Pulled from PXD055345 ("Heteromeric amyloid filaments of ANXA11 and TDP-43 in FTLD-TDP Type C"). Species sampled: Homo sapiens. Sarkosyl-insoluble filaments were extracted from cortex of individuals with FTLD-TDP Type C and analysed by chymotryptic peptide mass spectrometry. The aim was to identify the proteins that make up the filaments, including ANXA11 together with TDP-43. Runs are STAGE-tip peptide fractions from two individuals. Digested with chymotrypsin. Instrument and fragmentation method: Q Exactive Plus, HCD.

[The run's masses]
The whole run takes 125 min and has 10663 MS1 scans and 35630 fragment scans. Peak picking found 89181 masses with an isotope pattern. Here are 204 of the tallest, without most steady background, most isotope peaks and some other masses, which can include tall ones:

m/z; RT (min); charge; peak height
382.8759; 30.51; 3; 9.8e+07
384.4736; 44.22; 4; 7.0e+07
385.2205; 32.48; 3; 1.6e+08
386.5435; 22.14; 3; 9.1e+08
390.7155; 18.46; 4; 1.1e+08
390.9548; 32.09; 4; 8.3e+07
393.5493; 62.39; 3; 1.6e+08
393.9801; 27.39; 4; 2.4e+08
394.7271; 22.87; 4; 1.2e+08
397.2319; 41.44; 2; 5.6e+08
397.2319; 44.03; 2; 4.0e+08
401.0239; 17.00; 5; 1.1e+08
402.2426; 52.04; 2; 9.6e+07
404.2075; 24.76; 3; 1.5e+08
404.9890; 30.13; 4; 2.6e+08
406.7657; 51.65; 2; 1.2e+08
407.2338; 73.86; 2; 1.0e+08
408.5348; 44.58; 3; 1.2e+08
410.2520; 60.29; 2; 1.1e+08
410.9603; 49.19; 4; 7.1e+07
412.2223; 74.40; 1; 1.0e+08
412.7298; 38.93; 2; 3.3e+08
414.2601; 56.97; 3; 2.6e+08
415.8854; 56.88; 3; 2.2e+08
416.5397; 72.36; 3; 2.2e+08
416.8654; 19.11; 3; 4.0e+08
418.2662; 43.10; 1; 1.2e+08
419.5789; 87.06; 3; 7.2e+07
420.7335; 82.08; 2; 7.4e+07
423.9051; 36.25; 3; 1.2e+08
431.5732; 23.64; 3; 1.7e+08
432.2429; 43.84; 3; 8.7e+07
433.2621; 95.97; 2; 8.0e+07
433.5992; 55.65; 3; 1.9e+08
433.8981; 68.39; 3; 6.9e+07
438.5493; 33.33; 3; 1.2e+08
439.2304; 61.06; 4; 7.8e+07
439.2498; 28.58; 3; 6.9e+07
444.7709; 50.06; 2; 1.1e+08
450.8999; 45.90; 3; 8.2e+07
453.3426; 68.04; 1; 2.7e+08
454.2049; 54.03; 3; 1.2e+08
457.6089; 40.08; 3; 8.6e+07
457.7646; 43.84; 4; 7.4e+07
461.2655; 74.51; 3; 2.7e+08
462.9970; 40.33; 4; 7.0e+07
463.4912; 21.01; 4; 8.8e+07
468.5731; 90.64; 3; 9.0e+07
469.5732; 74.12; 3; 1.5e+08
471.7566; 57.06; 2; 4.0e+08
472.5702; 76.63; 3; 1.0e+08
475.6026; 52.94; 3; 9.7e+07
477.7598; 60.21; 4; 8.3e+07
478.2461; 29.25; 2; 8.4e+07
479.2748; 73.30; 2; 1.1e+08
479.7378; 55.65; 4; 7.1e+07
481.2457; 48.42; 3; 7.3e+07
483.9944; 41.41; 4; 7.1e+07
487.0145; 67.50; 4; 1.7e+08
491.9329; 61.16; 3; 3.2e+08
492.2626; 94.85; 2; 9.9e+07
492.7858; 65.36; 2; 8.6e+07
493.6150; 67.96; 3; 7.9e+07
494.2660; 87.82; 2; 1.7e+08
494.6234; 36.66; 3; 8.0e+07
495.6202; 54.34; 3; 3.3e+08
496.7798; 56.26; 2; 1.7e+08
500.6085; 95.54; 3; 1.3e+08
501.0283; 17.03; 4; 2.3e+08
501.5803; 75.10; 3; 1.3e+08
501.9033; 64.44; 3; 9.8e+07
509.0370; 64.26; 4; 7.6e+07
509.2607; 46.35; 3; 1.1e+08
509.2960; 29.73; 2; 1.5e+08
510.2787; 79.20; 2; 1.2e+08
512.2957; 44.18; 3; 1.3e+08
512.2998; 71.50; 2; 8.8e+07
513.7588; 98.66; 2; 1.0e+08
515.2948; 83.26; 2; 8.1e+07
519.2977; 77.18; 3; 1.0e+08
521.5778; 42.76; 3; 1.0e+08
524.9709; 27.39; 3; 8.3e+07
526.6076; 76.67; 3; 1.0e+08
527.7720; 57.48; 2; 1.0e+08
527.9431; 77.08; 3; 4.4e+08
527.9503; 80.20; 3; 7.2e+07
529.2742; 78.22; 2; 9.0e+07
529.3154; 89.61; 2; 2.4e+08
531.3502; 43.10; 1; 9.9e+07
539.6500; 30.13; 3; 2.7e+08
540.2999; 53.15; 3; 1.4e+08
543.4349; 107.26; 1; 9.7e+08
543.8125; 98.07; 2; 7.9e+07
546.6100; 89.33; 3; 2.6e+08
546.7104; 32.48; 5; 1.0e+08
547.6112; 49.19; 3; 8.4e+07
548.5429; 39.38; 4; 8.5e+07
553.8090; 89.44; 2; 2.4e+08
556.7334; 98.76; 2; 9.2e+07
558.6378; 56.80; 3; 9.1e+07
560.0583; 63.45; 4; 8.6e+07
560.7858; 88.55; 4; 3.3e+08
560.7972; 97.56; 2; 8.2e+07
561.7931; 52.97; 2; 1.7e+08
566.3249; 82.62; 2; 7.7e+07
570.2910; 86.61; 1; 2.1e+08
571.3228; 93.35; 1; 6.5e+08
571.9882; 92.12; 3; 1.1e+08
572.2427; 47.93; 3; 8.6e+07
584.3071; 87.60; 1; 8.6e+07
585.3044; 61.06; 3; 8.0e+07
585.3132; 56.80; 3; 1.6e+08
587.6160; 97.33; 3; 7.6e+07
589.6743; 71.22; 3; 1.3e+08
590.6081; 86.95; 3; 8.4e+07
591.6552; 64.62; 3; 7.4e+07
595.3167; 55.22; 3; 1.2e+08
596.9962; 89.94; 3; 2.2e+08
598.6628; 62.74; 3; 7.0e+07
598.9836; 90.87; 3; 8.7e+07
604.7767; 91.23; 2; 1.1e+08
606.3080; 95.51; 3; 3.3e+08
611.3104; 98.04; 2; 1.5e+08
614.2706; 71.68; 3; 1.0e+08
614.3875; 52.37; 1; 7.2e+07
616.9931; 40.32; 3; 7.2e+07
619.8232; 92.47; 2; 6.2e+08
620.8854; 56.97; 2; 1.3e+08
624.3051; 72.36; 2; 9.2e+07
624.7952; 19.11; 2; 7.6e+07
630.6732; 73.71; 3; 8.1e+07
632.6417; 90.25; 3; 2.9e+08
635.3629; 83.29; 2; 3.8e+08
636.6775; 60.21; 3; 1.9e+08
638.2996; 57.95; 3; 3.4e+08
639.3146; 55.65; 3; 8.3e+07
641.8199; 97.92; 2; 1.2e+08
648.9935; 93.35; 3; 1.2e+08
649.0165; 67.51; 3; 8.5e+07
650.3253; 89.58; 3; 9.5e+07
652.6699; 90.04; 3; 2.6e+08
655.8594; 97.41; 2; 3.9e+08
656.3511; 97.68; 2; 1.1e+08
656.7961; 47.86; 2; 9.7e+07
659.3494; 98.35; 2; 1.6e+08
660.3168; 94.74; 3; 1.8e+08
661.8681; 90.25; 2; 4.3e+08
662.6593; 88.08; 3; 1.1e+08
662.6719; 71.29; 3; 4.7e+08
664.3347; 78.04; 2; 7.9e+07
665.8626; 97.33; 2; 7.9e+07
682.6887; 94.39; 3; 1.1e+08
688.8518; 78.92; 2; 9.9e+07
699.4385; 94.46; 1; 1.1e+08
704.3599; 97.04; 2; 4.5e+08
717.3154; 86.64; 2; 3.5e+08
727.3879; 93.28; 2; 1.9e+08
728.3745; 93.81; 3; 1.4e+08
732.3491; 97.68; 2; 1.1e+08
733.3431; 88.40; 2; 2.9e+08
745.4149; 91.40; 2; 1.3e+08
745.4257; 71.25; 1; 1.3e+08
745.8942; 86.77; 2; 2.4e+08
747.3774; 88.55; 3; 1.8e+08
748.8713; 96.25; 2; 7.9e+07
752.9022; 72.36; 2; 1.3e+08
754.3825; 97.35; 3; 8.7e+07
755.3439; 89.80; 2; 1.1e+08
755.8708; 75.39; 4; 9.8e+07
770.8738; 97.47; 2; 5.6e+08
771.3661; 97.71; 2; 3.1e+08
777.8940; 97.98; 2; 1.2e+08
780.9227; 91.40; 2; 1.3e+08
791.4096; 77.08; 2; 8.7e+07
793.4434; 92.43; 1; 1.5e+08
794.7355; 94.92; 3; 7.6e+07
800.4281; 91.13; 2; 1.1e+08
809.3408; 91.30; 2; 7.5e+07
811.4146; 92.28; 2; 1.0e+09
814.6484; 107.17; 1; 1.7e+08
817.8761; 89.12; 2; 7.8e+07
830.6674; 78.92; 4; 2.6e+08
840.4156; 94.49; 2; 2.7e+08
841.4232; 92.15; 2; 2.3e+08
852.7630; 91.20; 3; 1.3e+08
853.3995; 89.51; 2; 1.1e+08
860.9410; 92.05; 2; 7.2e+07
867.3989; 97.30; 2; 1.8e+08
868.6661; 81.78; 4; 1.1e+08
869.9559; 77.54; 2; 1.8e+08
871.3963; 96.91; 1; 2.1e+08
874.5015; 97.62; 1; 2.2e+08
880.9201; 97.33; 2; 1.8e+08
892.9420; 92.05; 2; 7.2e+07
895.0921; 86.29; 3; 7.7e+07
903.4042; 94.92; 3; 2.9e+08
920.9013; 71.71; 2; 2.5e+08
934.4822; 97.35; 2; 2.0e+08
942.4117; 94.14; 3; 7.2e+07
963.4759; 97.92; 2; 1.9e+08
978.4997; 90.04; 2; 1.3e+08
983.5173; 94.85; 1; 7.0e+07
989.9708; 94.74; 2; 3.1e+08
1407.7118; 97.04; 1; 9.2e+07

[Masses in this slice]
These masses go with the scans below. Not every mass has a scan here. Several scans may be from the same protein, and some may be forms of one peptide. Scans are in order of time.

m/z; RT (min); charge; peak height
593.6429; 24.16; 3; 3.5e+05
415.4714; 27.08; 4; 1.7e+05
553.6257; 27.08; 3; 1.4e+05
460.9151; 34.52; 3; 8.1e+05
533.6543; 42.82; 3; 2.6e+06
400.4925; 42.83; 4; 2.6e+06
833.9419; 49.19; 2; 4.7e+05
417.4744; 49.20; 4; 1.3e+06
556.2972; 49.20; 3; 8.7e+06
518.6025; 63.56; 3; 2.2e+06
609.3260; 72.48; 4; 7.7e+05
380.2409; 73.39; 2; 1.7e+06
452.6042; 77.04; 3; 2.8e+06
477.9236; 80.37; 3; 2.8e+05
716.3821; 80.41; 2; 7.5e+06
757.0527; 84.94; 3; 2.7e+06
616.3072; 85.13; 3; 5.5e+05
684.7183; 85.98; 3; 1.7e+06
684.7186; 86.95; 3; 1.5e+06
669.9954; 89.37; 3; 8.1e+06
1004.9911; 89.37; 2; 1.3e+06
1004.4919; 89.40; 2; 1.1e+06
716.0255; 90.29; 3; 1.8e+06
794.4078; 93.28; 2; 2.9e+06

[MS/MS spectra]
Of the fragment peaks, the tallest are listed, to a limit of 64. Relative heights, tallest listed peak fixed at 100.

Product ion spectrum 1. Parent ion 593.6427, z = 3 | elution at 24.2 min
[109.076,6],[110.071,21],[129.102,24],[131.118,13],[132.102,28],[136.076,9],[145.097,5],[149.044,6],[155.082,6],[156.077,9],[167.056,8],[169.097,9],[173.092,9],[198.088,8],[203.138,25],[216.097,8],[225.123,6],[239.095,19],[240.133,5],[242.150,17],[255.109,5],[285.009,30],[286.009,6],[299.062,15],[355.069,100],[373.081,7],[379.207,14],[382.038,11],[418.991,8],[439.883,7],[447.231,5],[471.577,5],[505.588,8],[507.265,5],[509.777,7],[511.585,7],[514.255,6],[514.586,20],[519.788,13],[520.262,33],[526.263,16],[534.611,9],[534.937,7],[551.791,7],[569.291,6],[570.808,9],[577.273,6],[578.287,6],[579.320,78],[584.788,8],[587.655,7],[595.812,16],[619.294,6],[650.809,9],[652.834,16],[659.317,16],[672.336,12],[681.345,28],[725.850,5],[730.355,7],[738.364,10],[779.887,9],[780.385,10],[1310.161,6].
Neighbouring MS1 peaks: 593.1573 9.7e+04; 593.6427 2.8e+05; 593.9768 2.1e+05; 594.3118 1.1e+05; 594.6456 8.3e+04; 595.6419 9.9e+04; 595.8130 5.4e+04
Identified fragments: 132.10 = y1 +L, 203.14 = y2 +A, 672.34 = y14²⁺, 242.15 = b2 +LQ, 379.21 = b3 +H, 507.27 = b5 +GA, 509.78 = b10²⁺, 595.81 = b12²⁺ +TA, 652.83 = b13²⁺ +N, 681.35 = b14²⁺ +G, 738.36 = b15²⁺ +N, 225.12 = b2-NH3, 551.79 = b11-NH3²⁺, 779.89 = b16-H2O²⁺, 780.39 = b16-NH3²⁺, 110.07 = imm(H)
Potential peptides:
* LQHGAKPNATTANGNTAL (near certain)

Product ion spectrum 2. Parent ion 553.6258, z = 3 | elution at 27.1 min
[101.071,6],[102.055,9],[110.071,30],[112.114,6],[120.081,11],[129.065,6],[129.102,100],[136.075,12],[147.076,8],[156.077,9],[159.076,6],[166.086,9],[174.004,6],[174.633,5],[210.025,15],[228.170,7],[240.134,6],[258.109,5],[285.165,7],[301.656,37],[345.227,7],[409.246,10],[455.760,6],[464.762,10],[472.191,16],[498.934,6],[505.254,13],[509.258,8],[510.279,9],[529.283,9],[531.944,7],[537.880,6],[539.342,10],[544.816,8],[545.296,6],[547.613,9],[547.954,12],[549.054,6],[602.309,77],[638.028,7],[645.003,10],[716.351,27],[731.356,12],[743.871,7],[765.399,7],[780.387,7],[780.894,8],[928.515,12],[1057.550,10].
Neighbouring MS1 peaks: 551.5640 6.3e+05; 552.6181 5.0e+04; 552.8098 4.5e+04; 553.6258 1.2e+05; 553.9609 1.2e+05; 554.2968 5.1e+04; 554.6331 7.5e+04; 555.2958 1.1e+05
Identified fragments: 345.23 = y3 +GRL, 505.25 = y4 +C(cam), 602.31 = y5 +P, 301.66 = y5²⁺, 731.36 = y6 +E, 716.35 = y12²⁺, 228.17 = b2 +VK, 928.52 = b8, 464.76 = b8²⁺, 1057.55 = b9 +E, 529.28 = b9²⁺, 455.76 = b8-H2O²⁺, 547.95 = p-NH3³⁺, 101.07 = imm(Q), 102.06 = imm(E)
Potential peptides:
* VKVRDTTQEPC(cam)GRL (very likely)

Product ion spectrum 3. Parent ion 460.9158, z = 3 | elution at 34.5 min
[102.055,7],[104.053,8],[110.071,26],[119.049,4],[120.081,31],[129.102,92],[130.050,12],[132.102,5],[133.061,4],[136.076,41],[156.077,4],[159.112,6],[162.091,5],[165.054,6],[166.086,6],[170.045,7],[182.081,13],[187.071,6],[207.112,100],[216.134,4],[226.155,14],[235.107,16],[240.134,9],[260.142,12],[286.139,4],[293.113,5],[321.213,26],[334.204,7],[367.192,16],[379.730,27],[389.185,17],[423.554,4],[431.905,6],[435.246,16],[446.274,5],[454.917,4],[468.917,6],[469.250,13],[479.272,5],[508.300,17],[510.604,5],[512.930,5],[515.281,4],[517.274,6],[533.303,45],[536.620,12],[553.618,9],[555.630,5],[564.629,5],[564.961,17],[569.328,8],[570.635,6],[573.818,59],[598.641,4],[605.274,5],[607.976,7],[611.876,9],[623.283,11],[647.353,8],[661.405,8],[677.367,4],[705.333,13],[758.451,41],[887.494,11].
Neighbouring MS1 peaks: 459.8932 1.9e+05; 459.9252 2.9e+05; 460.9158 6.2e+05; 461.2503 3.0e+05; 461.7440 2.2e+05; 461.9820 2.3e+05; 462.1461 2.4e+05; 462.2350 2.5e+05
Identified fragments: 132.10 = y1 +L, 446.27 = y4 +TRG, 533.30 = y5 +S, 661.41 = y6 +K, 758.45 = y7 +P, 379.73 = y7²⁺, 887.49 = y8 +E, 508.30 = y9²⁺ +K, 573.82 = y10²⁺ +M, 647.35 = y11²⁺ +F, 431.91 = y11³⁺, 235.11 = b2 +SF, 623.28 = b5 +MKE, 435.25 = y8-H2O²⁺, 605.27 = b5-H2O, 207.11 = a2, 216.13 = int. KS, 226.16 = int. PK, 260.14 = int. MK, 389.19 = int. MKE, 102.06 = imm(E), 104.05 = imm(M), 120.08 = imm(F)
Potential peptides:
* SFMKEPKSTRGL (near certain)

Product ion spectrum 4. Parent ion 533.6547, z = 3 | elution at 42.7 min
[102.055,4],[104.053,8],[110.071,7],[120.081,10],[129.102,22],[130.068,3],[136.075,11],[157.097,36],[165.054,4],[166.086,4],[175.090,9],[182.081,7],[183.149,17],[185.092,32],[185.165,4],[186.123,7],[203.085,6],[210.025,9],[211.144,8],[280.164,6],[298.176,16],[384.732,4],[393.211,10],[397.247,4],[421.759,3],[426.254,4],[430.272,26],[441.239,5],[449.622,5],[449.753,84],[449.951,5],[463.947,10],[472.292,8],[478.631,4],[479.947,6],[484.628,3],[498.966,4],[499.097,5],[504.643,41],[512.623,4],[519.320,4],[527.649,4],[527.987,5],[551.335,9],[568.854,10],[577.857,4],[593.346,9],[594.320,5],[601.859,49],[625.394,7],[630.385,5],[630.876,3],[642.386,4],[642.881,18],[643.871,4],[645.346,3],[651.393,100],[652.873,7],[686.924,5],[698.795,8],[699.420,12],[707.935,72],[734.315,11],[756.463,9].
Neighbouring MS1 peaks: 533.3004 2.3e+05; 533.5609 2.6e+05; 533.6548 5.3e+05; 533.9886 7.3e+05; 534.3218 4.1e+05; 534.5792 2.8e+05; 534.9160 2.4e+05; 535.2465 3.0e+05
Identified fragments: 166.09 = y1 +F, 430.27 = y6²⁺, 551.34 = y8²⁺ +LE, 601.86 = y9²⁺ +T, 651.39 = y10²⁺ +V, 707.94 = y11²⁺ +I, 472.29 = y11³⁺, 756.46 = y12²⁺ +P, 504.64 = y12³⁺, 185.09 = b2 +SP, 298.18 = b3 +I, 397.25 = b4 +V, 421.76 = y6-NH3²⁺, 593.35 = y9-NH3²⁺, 642.39 = y10-H2O²⁺, 642.88 = y10-NH3²⁺, 699.42 = y11-NH3²⁺, 280.16 = b3-H2O, 157.10 = a2, 527.65 = p-H2O³⁺, 183.15 = int. PI-CO, 211.14 = int. PI, 102.06 = imm(E), 120.08 = imm(F), 527.99 = p-H2O³⁺ M+1
Potential peptides:
* SPIVTLEPRRRKF (near certain)

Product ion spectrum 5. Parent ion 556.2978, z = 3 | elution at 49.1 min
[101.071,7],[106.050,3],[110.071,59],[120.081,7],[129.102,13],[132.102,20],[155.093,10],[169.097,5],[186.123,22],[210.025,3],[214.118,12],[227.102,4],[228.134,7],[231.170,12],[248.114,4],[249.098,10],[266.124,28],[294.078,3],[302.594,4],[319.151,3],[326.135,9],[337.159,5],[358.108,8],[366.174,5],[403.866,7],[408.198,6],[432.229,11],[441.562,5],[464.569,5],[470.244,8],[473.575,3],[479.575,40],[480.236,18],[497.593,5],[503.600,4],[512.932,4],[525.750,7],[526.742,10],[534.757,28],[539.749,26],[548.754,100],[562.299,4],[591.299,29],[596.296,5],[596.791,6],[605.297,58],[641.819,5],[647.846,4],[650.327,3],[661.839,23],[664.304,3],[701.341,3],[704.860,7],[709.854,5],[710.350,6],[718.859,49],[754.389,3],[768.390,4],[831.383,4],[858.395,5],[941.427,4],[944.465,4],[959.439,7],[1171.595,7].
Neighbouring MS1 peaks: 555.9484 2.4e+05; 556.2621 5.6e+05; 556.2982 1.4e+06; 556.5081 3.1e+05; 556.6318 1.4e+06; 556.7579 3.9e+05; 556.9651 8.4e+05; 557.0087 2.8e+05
Identified fragments: 132.10 = y1 +L, 231.17 = y2 +V, 266.12 = b2 +HQ, 337.16 = b3 +A, 408.20 = b4 +A, 858.40 = b8, 959.44 = b9 +T, 548.75 = b10²⁺ +H, 605.30 = b11²⁺ +I, 661.84 = b12²⁺ +I, 718.86 = b13²⁺ +N, 768.39 = b14²⁺ +V, 248.11 = b2-H2O, 249.10 = b2-NH3, 319.15 = b3-H2O, 941.43 = b9-H2O, 539.75 = b10-H2O²⁺, 596.30 = b11-H2O²⁺, 709.85 = b13-H2O²⁺, 710.35 = b13-NH3²⁺, 186.12 = int. NV-CO, 214.12 = int. NV, 228.13 = int. IN, 101.07 = imm(Q), 110.07 = imm(H)
Potential peptides:
* HQAAQQGHTHIINVL (near certain)

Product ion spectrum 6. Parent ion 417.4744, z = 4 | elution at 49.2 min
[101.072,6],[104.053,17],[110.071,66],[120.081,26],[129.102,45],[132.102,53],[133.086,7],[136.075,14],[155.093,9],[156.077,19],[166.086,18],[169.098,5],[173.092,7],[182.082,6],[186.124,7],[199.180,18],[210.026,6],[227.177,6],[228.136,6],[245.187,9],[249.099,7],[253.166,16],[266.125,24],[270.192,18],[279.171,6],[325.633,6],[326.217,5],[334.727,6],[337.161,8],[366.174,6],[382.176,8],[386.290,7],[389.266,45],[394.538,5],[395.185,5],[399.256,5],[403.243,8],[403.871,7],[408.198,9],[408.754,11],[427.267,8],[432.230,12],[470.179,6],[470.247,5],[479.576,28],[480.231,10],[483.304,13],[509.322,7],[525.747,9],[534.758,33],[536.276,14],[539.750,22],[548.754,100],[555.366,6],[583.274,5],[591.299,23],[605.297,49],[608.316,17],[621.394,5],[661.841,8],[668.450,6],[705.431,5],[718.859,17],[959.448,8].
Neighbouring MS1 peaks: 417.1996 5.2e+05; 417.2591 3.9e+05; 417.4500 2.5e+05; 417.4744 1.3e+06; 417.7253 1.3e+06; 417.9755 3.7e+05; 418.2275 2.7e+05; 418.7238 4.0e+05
The same neutral mass as scan 5, at another charge and at about the same time. Recurring here: that scan's b3, b4, b9, b10²⁺, b11²⁺, b12²⁺, b13²⁺ and y1.
Identified fragments: 132.10 = y1 +L, 266.13 = b2 +HQ, 337.16 = b3 +A, 408.20 = b4 +A, 959.45 = b9, 548.75 = b10²⁺ +H, 366.17 = b10³⁺, 605.30 = b11²⁺ +I, 403.87 = b11³⁺, 661.84 = b12²⁺ +I, 718.86 = b13²⁺ +N, 479.58 = b13³⁺, 249.10 = b2-NH3, 539.75 = b10-H2O²⁺, 199.18 = int. II-CO, 227.18 = int. II, 228.14 = int. IN, 101.07 = imm(Q), 110.07 = imm(H)
Potential peptides:
* HQAAQQGHTHIINVL (near certain)

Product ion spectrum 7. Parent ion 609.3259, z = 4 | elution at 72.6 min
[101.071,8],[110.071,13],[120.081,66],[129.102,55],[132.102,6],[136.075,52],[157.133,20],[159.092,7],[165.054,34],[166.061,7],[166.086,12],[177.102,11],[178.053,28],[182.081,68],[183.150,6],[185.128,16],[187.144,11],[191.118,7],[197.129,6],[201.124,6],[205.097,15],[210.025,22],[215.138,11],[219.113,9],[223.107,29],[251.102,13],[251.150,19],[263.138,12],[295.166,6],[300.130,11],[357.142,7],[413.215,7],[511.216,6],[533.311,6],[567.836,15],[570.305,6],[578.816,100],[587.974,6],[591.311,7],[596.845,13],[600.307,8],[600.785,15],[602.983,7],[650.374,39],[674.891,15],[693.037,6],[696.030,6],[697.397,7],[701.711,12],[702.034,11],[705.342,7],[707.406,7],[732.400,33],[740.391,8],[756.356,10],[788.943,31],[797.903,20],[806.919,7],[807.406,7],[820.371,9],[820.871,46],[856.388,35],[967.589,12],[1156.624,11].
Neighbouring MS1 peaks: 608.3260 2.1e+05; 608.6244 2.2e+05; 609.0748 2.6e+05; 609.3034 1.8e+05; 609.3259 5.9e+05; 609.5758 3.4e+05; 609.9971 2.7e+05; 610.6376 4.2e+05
Identified fragments: 182.08 = y1 +Y, 295.17 = y2 +L, 1156.62 = b10, 578.82 = b10²⁺, 740.39 = b13²⁺ +PPE, 797.90 = b14²⁺ +D, 570.31 = b10-NH3²⁺, 136.08 = imm(Y)
Potential peptides:
* KRASTMPRLDPPEDKTITTLY as its M+1 isotope (very likely)

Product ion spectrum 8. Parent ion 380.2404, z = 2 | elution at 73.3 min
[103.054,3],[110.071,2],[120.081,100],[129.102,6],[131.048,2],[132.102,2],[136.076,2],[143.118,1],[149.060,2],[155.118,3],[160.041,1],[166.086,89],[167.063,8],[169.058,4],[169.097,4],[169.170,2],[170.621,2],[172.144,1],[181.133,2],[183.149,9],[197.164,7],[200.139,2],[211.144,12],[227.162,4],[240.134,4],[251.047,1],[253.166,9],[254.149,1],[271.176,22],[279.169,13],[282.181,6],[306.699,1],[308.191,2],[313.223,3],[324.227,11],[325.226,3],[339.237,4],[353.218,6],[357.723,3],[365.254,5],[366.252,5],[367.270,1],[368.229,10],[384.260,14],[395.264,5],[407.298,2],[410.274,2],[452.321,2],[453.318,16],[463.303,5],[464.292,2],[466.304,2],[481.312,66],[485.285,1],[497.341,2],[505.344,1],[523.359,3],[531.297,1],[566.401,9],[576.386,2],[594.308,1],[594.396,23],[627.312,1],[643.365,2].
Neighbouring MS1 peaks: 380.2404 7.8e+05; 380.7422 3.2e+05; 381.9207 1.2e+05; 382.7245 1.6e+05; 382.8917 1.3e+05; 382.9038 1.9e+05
Identified fragments: 166.09 = y1 +F, 279.17 = y2 +L, 200.14 = b2 +KA, 271.18 = b3 +A, 368.23 = b4 +P, 481.31 = b5 +I, 594.40 = b6 +L, 253.17 = b3-H2O, 254.15 = b3-NH3, 463.30 = b5-H2O, 576.39 = b6-H2O, 172.14 = a2, 453.32 = a5, 566.40 = a6, 169.10 = int. AP, 183.15 = int. PI-CO, 211.14 = int. PI, 240.13 = int. AAP, 282.18 = int. API, 324.23 = int. PIL, 353.22 = int. AAPI, 395.26 = int. APIL, 120.08 = imm(F)
Potential peptides:
* KAAPILF (very likely)

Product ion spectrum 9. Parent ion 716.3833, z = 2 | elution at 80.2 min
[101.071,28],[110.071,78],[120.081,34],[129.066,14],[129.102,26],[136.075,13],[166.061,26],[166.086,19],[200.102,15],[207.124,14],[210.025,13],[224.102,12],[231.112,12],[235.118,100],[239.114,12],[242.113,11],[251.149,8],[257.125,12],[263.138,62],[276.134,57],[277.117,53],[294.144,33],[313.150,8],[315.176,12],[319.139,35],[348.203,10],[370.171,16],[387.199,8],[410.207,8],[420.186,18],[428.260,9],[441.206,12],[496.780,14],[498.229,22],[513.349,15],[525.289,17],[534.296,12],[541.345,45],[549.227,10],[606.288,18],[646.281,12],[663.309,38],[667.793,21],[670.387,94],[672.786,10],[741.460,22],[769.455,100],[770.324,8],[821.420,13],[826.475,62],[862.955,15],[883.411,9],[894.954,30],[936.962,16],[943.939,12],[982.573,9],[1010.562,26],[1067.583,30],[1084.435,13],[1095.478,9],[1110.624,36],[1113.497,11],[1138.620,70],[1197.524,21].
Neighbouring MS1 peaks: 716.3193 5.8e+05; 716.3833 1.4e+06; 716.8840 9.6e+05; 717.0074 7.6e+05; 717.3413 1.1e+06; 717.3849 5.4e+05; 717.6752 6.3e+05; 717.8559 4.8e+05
Identified fragments: 166.09 = y1 +F, 294.14 = y2 +Q, 606.29 = y6, 663.31 = y7 +G, 315.18 = b3 +ASR, 428.26 = b4 +L, 541.35 = b5 +I, 670.39 = b6 +E, 769.46 = b7 +V, 826.48 = b8 +G, 1010.56 = b10 +PS, 1067.58 = b11 +G, 534.30 = b11²⁺, 1138.62 = b12 +A, 276.13 = y2-H2O, 277.12 = y2-NH3, 646.28 = y7-NH3, 496.78 = b10-H2O²⁺, 525.29 = b11-H2O²⁺, 513.35 = a5, 741.46 = a7, 982.57 = a10, 1110.62 = a12, 129.07 = int. GA, 200.10 = int. AQ, 224.10 = int. GPS-H2O, 242.11 = int. GPS, 257.13 = int. GAQ, 313.15 = int. PSGA, 441.21 = int. PSGAQ, 101.07 = imm(Q), 120.08 = imm(F)
Potential peptides:
* ASRLIEVGPSGAQF (near certain)

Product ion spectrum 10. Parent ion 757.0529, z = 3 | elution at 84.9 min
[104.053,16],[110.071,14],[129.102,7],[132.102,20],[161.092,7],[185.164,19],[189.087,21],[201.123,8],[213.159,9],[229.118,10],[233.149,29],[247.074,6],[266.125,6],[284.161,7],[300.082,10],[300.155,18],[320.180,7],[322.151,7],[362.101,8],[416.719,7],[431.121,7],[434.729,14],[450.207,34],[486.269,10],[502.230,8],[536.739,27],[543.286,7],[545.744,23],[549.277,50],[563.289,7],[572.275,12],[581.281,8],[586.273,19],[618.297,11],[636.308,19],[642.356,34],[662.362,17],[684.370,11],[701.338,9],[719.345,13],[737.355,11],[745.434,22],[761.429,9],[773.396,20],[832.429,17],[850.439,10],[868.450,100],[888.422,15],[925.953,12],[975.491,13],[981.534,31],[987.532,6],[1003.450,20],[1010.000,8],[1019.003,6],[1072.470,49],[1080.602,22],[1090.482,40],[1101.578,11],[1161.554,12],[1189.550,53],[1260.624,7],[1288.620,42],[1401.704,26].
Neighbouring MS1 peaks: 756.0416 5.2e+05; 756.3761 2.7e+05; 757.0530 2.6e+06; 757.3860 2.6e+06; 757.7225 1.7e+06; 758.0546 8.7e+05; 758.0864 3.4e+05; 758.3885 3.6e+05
Identified fragments: 132.10 = y1 +L, 233.15 = y2 +T, 320.18 = y3 +S, 684.37 = y6 +HQV, 868.45 = y8 +PS, 434.73 = y8²⁺, 981.53 = y9 +I, 1080.60 = y10 +V, 543.29 = b5, 642.36 = b6 +V, 773.40 = b7 +M, 888.42 = b8 +D, 1003.45 = b9 +D, 502.23 = b9²⁺, 1090.48 = b10 +S, 545.74 = b10²⁺, 1189.55 = b11 +V, 1288.62 = b12 +V, 1401.70 = b13 +I, 925.95 = b17²⁺, 975.49 = b18²⁺ +V, 1019.00 = b19²⁺ +S, 850.44 = y8-H2O, 1072.47 = b10-H2O, 536.74 = b10-H2O²⁺, 586.27 = b11-H2O²⁺, 1010.00 = b19-H2O²⁺, 1161.55 = a11, 1260.62 = a12, 161.09 = int. ST-CO, 185.16 = int. VI-CO, 189.09 = int. ST, 213.16 = int. VI, 247.07 = int. MD, 266.13 = int. HQ, 322.15 = int. PSH, 362.10 = int. MDD, 450.21 = int. PSHQ, 549.28 = int. PSHQV, 636.31 = int. PSHQVS, 104.05 = imm(M), 110.07 = imm(H)
Potential peptides:
* LRDSAVMDDSVVIPSHQVSTL (near certain)

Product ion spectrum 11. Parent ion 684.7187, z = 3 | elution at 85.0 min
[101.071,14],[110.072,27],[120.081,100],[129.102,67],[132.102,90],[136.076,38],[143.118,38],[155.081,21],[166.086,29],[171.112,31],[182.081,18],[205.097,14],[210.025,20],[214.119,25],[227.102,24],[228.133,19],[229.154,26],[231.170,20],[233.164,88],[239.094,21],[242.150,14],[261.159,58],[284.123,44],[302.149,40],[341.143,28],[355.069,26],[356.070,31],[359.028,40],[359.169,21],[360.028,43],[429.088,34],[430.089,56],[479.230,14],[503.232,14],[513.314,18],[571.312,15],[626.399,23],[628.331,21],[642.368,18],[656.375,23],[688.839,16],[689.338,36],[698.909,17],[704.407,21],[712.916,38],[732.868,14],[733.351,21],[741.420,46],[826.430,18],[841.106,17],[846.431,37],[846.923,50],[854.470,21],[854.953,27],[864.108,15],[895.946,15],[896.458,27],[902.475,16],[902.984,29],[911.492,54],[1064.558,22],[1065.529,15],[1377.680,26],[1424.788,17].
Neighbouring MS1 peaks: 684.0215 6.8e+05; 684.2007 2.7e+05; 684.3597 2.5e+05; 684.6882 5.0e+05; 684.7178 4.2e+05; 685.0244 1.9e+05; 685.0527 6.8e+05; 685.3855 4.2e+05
Identified fragments: 132.10 = y1 +L, 231.17 = y2 +V, 571.31 = y6, 628.33 = y7 +G, 741.42 = y8 +I, 171.11 = b2 +AV, 513.31 = b5 +VSR, 626.40 = b6 +I, 656.38 = b12²⁺, 712.92 = b13²⁺ +I, 854.47 = b16²⁺ +GPE, 911.49 = b18²⁺ +GG, 704.41 = b13-NH3²⁺, 902.98 = b18-NH3²⁺, 143.12 = a2, 214.12 = int. GGV, 284.12 = int. GPE, 341.14 = int. GPEG, 101.07 = imm(Q)
Potential peptides:
* AVVSRIKQDSNLIGPEGGVL (very likely)

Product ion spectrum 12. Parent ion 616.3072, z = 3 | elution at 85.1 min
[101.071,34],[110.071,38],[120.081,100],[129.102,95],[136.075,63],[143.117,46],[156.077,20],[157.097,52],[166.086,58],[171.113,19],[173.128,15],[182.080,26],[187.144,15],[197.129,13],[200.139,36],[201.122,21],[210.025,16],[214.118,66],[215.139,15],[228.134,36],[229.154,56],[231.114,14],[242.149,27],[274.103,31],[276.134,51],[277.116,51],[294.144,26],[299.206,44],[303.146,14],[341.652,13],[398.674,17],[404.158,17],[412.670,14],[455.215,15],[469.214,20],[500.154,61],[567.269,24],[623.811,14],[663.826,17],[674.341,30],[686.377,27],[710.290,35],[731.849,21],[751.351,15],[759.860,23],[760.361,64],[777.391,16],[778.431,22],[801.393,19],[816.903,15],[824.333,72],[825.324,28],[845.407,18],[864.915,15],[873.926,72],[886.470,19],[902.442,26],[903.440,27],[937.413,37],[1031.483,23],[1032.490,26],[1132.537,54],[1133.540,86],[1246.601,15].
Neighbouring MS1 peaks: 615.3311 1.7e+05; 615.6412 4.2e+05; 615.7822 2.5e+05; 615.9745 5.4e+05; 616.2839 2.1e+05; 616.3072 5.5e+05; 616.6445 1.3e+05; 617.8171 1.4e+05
Identified fragments: 166.09 = y1 +F, 303.15 = y2 +H, 686.38 = y5 +LRN, 801.39 = y6 +D, 902.44 = y7 +T, 1031.48 = y8 +E, 1132.54 = y9 +T, 759.86 = y13²⁺, 157.10 = b2 +VG, 214.12 = b3 +G, 751.35 = y13-NH3²⁺, 864.92 = y16-NH3²⁺, 129.10 = a2, 228.13 = int. GGL, 274.10 = int. GDT, 110.07 = imm(H), 120.08 = imm(F), 760.36 = y13²⁺ M+1, 903.44 = y7 M+1, 1032.49 = y8 M+1, 1133.54 = y9 M+1
Potential peptides:
* VGGLGDTITETDLRNHF as its M+2 isotope (likely)
* VGGLGDTITETDLRN(deam)HF as its M+1 isotope (long shot)
Deamidation and a 13C precursor both add about 1 Da.

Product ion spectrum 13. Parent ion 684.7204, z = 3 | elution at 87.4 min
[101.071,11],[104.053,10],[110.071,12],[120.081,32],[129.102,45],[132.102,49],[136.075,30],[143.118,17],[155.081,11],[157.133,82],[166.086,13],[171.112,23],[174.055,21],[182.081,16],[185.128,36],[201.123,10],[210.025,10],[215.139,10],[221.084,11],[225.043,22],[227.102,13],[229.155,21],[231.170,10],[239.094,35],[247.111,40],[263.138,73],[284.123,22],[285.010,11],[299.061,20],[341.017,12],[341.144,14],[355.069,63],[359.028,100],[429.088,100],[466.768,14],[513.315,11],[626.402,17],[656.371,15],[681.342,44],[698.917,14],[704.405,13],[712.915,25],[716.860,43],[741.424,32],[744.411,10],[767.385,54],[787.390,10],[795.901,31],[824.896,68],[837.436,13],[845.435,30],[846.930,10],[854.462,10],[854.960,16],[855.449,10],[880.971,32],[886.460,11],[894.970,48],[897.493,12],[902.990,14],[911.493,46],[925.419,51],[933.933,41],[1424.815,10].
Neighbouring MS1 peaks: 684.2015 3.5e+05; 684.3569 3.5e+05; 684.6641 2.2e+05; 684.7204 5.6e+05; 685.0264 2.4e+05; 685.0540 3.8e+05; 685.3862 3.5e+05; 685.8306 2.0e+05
Same precursor as scan 11, but 2 min later. The peaks in common include that scan's b2, b5, b6, b12²⁺, b13²⁺, b18²⁺, y1 and y2.
Identified fragments: 132.10 = y1 +L, 231.17 = y2 +V, 171.11 = b2 +AV, 513.32 = b5 +VSR, 626.40 = b6 +I, 656.37 = b12²⁺, 1424.82 = b13 +I, 712.92 = b13²⁺, 911.49 = b18²⁺, 704.41 = b13-NH3²⁺, 902.99 = b18-NH3²⁺, 143.12 = a2, 101.07 = imm(Q)
Potential peptides:
* AVVSRIKQDSNLIGPEGGVL (very likely)

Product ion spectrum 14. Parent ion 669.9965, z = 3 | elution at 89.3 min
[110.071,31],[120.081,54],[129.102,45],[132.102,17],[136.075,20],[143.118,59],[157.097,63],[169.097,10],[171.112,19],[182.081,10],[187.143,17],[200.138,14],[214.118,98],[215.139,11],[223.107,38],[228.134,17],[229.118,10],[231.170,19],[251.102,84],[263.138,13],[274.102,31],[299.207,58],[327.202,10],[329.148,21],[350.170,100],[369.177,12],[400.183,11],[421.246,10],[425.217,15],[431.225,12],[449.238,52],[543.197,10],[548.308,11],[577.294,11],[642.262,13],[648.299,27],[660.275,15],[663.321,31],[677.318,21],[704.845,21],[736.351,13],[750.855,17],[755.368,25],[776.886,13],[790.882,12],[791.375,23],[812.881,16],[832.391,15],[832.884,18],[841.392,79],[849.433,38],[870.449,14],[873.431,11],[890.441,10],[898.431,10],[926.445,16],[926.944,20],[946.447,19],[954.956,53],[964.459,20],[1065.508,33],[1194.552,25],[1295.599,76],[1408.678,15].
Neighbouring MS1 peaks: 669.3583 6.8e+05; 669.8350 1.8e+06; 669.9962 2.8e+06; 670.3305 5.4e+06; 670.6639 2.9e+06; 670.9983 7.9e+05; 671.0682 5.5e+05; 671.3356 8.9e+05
Identified fragments: 182.08 = y1 +Y, 329.15 = y2 +F, 736.35 = y5 +RNH, 849.43 = y6 +L, 425.22 = y6²⁺, 964.46 = y7 +D, 1065.51 = y8 +T, 1194.55 = y9 +E, 1295.60 = y10 +T, 648.30 = y10²⁺, 1408.68 = y11 +I, 704.85 = y11²⁺, 755.37 = y12²⁺ +T, 812.88 = y13²⁺ +D, 841.39 = y14²⁺ +G, 926.45 = y16²⁺ +GL, 954.96 = y17²⁺ +G, 157.10 = b2 +VG, 214.12 = b3 +G, 327.20 = b4 +L, 946.45 = y7-H2O, 832.39 = y14-H2O²⁺, 832.88 = y14-NH3²⁺, 129.10 = a2, 299.21 = a4, 143.12 = int. GL-CO, 171.11 = int. GL, 187.14 = int. TI-CO, 215.14 = int. TI, 228.13 = int. GGL, 229.12 = int. DL, 274.10 = int. GDT, 110.07 = imm(H), 120.08 = imm(F), 136.08 = imm(Y), 926.94 = y16²⁺ M+1
Potential peptides:
* VGGLGDTITETDLRNHFY (near certain)
Probable co-eluting peptide: SYVVVGAGSAGC(cam)VL, charge 2, m/z 669.84; its peaks: 132.10 = y1, 231.17 = y2, 251.10 = b2, 350.17 = b3, 449.24 = b4, 548.31 = b5, 791.38 = y9, 890.44 = y10

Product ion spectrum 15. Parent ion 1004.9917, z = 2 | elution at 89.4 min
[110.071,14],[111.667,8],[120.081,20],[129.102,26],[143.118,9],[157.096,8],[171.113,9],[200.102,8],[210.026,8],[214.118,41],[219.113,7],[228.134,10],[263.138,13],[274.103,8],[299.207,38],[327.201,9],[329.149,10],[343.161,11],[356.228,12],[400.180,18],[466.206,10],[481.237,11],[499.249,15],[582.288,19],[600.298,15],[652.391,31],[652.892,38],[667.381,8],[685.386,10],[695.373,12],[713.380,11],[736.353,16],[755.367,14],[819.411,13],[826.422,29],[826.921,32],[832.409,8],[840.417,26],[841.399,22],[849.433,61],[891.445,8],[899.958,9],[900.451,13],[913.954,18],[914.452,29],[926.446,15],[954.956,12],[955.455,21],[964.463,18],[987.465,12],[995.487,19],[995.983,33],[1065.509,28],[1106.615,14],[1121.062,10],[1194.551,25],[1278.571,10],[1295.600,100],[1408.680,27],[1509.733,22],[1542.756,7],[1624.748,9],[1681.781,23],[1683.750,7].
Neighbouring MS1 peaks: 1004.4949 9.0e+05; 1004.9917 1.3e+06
Identified fragments: 329.15 = y2 +FY, 466.21 = y3 +H, 736.35 = y5 +RN, 849.43 = y6 +L, 964.46 = y7 +D, 1065.51 = y8 +T, 1194.55 = y9 +E, 1295.60 = y10 +T, 1408.68 = y11 +I, 1509.73 = y12 +T, 755.37 = y12²⁺, 1624.75 = y13 +D, 1681.78 = y14 +G, 841.40 = y14²⁺, 926.45 = y16²⁺ +GL, 954.96 = y17²⁺ +G, 157.10 = b2 +VG, 214.12 = b3 +G, 327.20 = b4 +L, 499.25 = b6 +GD, 600.30 = b7 +T, 713.38 = b8 +I, 1542.76 = b15, 840.42 = b16²⁺ +H, 913.95 = b17²⁺ +F, 832.41 = y6-NH3, 1278.57 = y10-NH3, 481.24 = b6-H2O, 582.29 = b7-H2O, 695.37 = b8-H2O, 129.10 = a2, 299.21 = a4, 685.39 = a8, 995.49 = p-H2O²⁺, 995.98 = p-NH3²⁺, 143.12 = int. GL-CO, 171.11 = int. GL, 228.13 = int. GGL, 274.10 = int. GDT, 343.16 = int. GLGD, 110.07 = imm(H), 120.08 = imm(F), 914.45 = b17²⁺ M+1, 955.46 = y17²⁺ M+1
Potential peptides:
* VGGLGDTITETDLRNHFY as its M+1 isotope (near certain)

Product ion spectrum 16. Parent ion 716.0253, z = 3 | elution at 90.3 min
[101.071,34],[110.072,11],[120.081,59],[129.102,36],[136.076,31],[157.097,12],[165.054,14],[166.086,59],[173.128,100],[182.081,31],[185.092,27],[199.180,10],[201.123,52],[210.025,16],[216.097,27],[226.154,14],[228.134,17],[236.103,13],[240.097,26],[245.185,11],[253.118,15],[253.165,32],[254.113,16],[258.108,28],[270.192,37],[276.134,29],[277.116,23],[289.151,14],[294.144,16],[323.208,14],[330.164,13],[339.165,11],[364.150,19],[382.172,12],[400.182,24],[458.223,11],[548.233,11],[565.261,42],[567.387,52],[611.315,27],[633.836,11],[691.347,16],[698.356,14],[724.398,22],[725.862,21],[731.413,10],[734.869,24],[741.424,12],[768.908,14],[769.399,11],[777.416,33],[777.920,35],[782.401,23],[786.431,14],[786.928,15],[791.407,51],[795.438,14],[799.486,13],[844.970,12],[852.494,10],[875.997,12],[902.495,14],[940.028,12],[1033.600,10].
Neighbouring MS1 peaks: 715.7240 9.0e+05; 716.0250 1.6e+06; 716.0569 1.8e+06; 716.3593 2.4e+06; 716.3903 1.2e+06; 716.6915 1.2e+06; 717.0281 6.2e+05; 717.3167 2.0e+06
Identified fragments: 166.09 = y1 +F, 294.14 = y2 +Q, 565.26 = y5 +PSS, 270.19 = b2 +LR, 611.32 = b5 +PED, 724.40 = b6 +L, 852.49 = b7 +K, 633.84 = b11²⁺, 691.35 = b12²⁺ +D, 734.87 = b13²⁺ +S, 791.41 = b14²⁺ +L, 276.13 = y2-H2O, 277.12 = y2-NH3, 364.15 = y3-NH3, 548.23 = y5-NH3, 253.17 = b2-NH3, 725.86 = b13-H2O²⁺, 782.40 = b14-H2O²⁺, 400.18 = int. PSSQ, 101.07 = imm(Q), 120.08 = imm(F)
Potential peptides:
* LRPEDLKELGDDSLPSSQF (near certain)

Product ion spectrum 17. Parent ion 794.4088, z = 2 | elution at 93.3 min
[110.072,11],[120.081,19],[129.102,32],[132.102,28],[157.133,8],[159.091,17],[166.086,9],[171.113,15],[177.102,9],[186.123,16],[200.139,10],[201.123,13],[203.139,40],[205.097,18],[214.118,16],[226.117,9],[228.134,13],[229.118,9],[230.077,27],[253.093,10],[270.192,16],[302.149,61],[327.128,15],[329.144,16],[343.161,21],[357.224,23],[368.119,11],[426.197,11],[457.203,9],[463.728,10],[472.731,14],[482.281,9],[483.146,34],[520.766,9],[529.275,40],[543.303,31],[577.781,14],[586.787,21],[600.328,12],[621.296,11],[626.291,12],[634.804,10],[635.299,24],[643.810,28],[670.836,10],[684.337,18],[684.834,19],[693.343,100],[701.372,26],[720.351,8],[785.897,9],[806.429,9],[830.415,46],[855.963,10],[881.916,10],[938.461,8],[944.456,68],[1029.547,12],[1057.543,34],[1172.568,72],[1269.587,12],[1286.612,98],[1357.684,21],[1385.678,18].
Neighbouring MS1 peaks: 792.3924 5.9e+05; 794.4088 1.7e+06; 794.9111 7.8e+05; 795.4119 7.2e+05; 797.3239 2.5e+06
Identified fragments: 132.10 = y1 +L, 203.14 = y2 +A, 270.19 = b2 +RL, 357.22 = b3 +S, 543.30 = b4 +W, 600.33 = b5 +G, 701.37 = b6 +T, 830.42 = b7 +E, 944.46 = b8 +N, 472.73 = b8²⁺, 1057.54 = b9 +L, 529.28 = b9²⁺, 1172.57 = b10 +D, 586.79 = b10²⁺, 1286.61 = b11 +N, 643.81 = b11²⁺, 1385.68 = b12 +V, 693.34 = b12²⁺, 463.73 = b8-H2O²⁺, 520.77 = b9-NH3²⁺, 577.78 = b10-H2O²⁺, 1269.59 = b11-NH3, 634.80 = b11-H2O²⁺, 635.30 = b11-NH3²⁺, 684.83 = b12-NH3²⁺, 720.35 = b13-NH3²⁺, 1029.55 = a9, 1357.68 = a12, 785.90 = p-NH3²⁺, 171.11 = int. VA, 186.12 = int. NV-CO, 200.14 = int. NL-CO, 201.12 = int. LS, 214.12 = int. NV, 228.13 = int. NL, 229.12 = int. LD, 230.08 = int. DN, 329.14 = int. DNV, 343.16 = int. NLD, 457.20 = int. NLDN, 159.09 = imm(W)
Potential peptides:
* RLSWGTENLDNVAL (near certain)

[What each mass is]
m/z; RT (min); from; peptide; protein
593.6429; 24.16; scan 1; LQHGAKPNATTANGNTAL; ANK2
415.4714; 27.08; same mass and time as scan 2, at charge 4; VKVRDTTQEPC(cam)GRL; ANK2
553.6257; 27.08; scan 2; VKVRDTTQEPC(cam)GRL; ANK2
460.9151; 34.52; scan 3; SFMKEPKSTRGL; ANK2
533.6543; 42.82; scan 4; SPIVTLEPRRRKF; ANK2
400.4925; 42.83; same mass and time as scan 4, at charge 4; SPIVTLEPRRRKF; ANK2
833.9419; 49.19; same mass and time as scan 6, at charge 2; HQAAQQGHTHIINVL; ANK2 (or a close relative)
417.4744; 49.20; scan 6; HQAAQQGHTHIINVL; ANK2 (or a close relative)
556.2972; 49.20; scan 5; HQAAQQGHTHIINVL; ANK2 (or a close relative)
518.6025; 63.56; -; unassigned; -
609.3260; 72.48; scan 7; KRASTMPRLDPPEDKTITTLY as its M+1 isotope; RBM22
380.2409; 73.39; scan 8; KAAPILF; -
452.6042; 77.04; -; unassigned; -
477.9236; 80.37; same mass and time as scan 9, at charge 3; ASRLIEVGPSGAQF; ANK2
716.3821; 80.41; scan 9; ASRLIEVGPSGAQF; ANK2
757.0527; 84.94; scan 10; LRDSAVMDDSVVIPSHQVSTL; ANK2
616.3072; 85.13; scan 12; VGGLGDTITETDLRNHF as its M+2 isotope (uncertain); RBM22
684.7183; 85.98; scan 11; AVVSRIKQDSNLIGPEGGVL; ANK2
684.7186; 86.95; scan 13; AVVSRIKQDSNLIGPEGGVL; ANK2
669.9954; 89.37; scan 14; VGGLGDTITETDLRNHFY; RBM22
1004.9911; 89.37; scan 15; VGGLGDTITETDLRNHFY as its M+1 isotope; RBM22
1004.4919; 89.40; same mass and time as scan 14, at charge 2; VGGLGDTITETDLRNHFY; RBM22
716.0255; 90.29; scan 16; LRPEDLKELGDDSLPSSQF; ANK2
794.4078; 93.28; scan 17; RLSWGTENLDNVAL; ANK2

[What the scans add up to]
- Scans 1, 2, 3, 4, 5, 6, 9, 10, 11, 13, 16 and 17: 10 peptides of Ankyrin-2 (ANK2, Q01484). These scans cover residues 766-798, 862-880, 916-936, 946-959, 1027-1040, 1152-1171, 1217-1229 and 1415-1440 of its 3957 residues. 1 of the peptides could also come from a close relative.
- Scans 7, 12, 14 and 15: 3 peptides of Pre-mRNA-splicing factor RBM22 (RBM22, Q9NW64). These scans cover residues 215-253 of its 420 residues.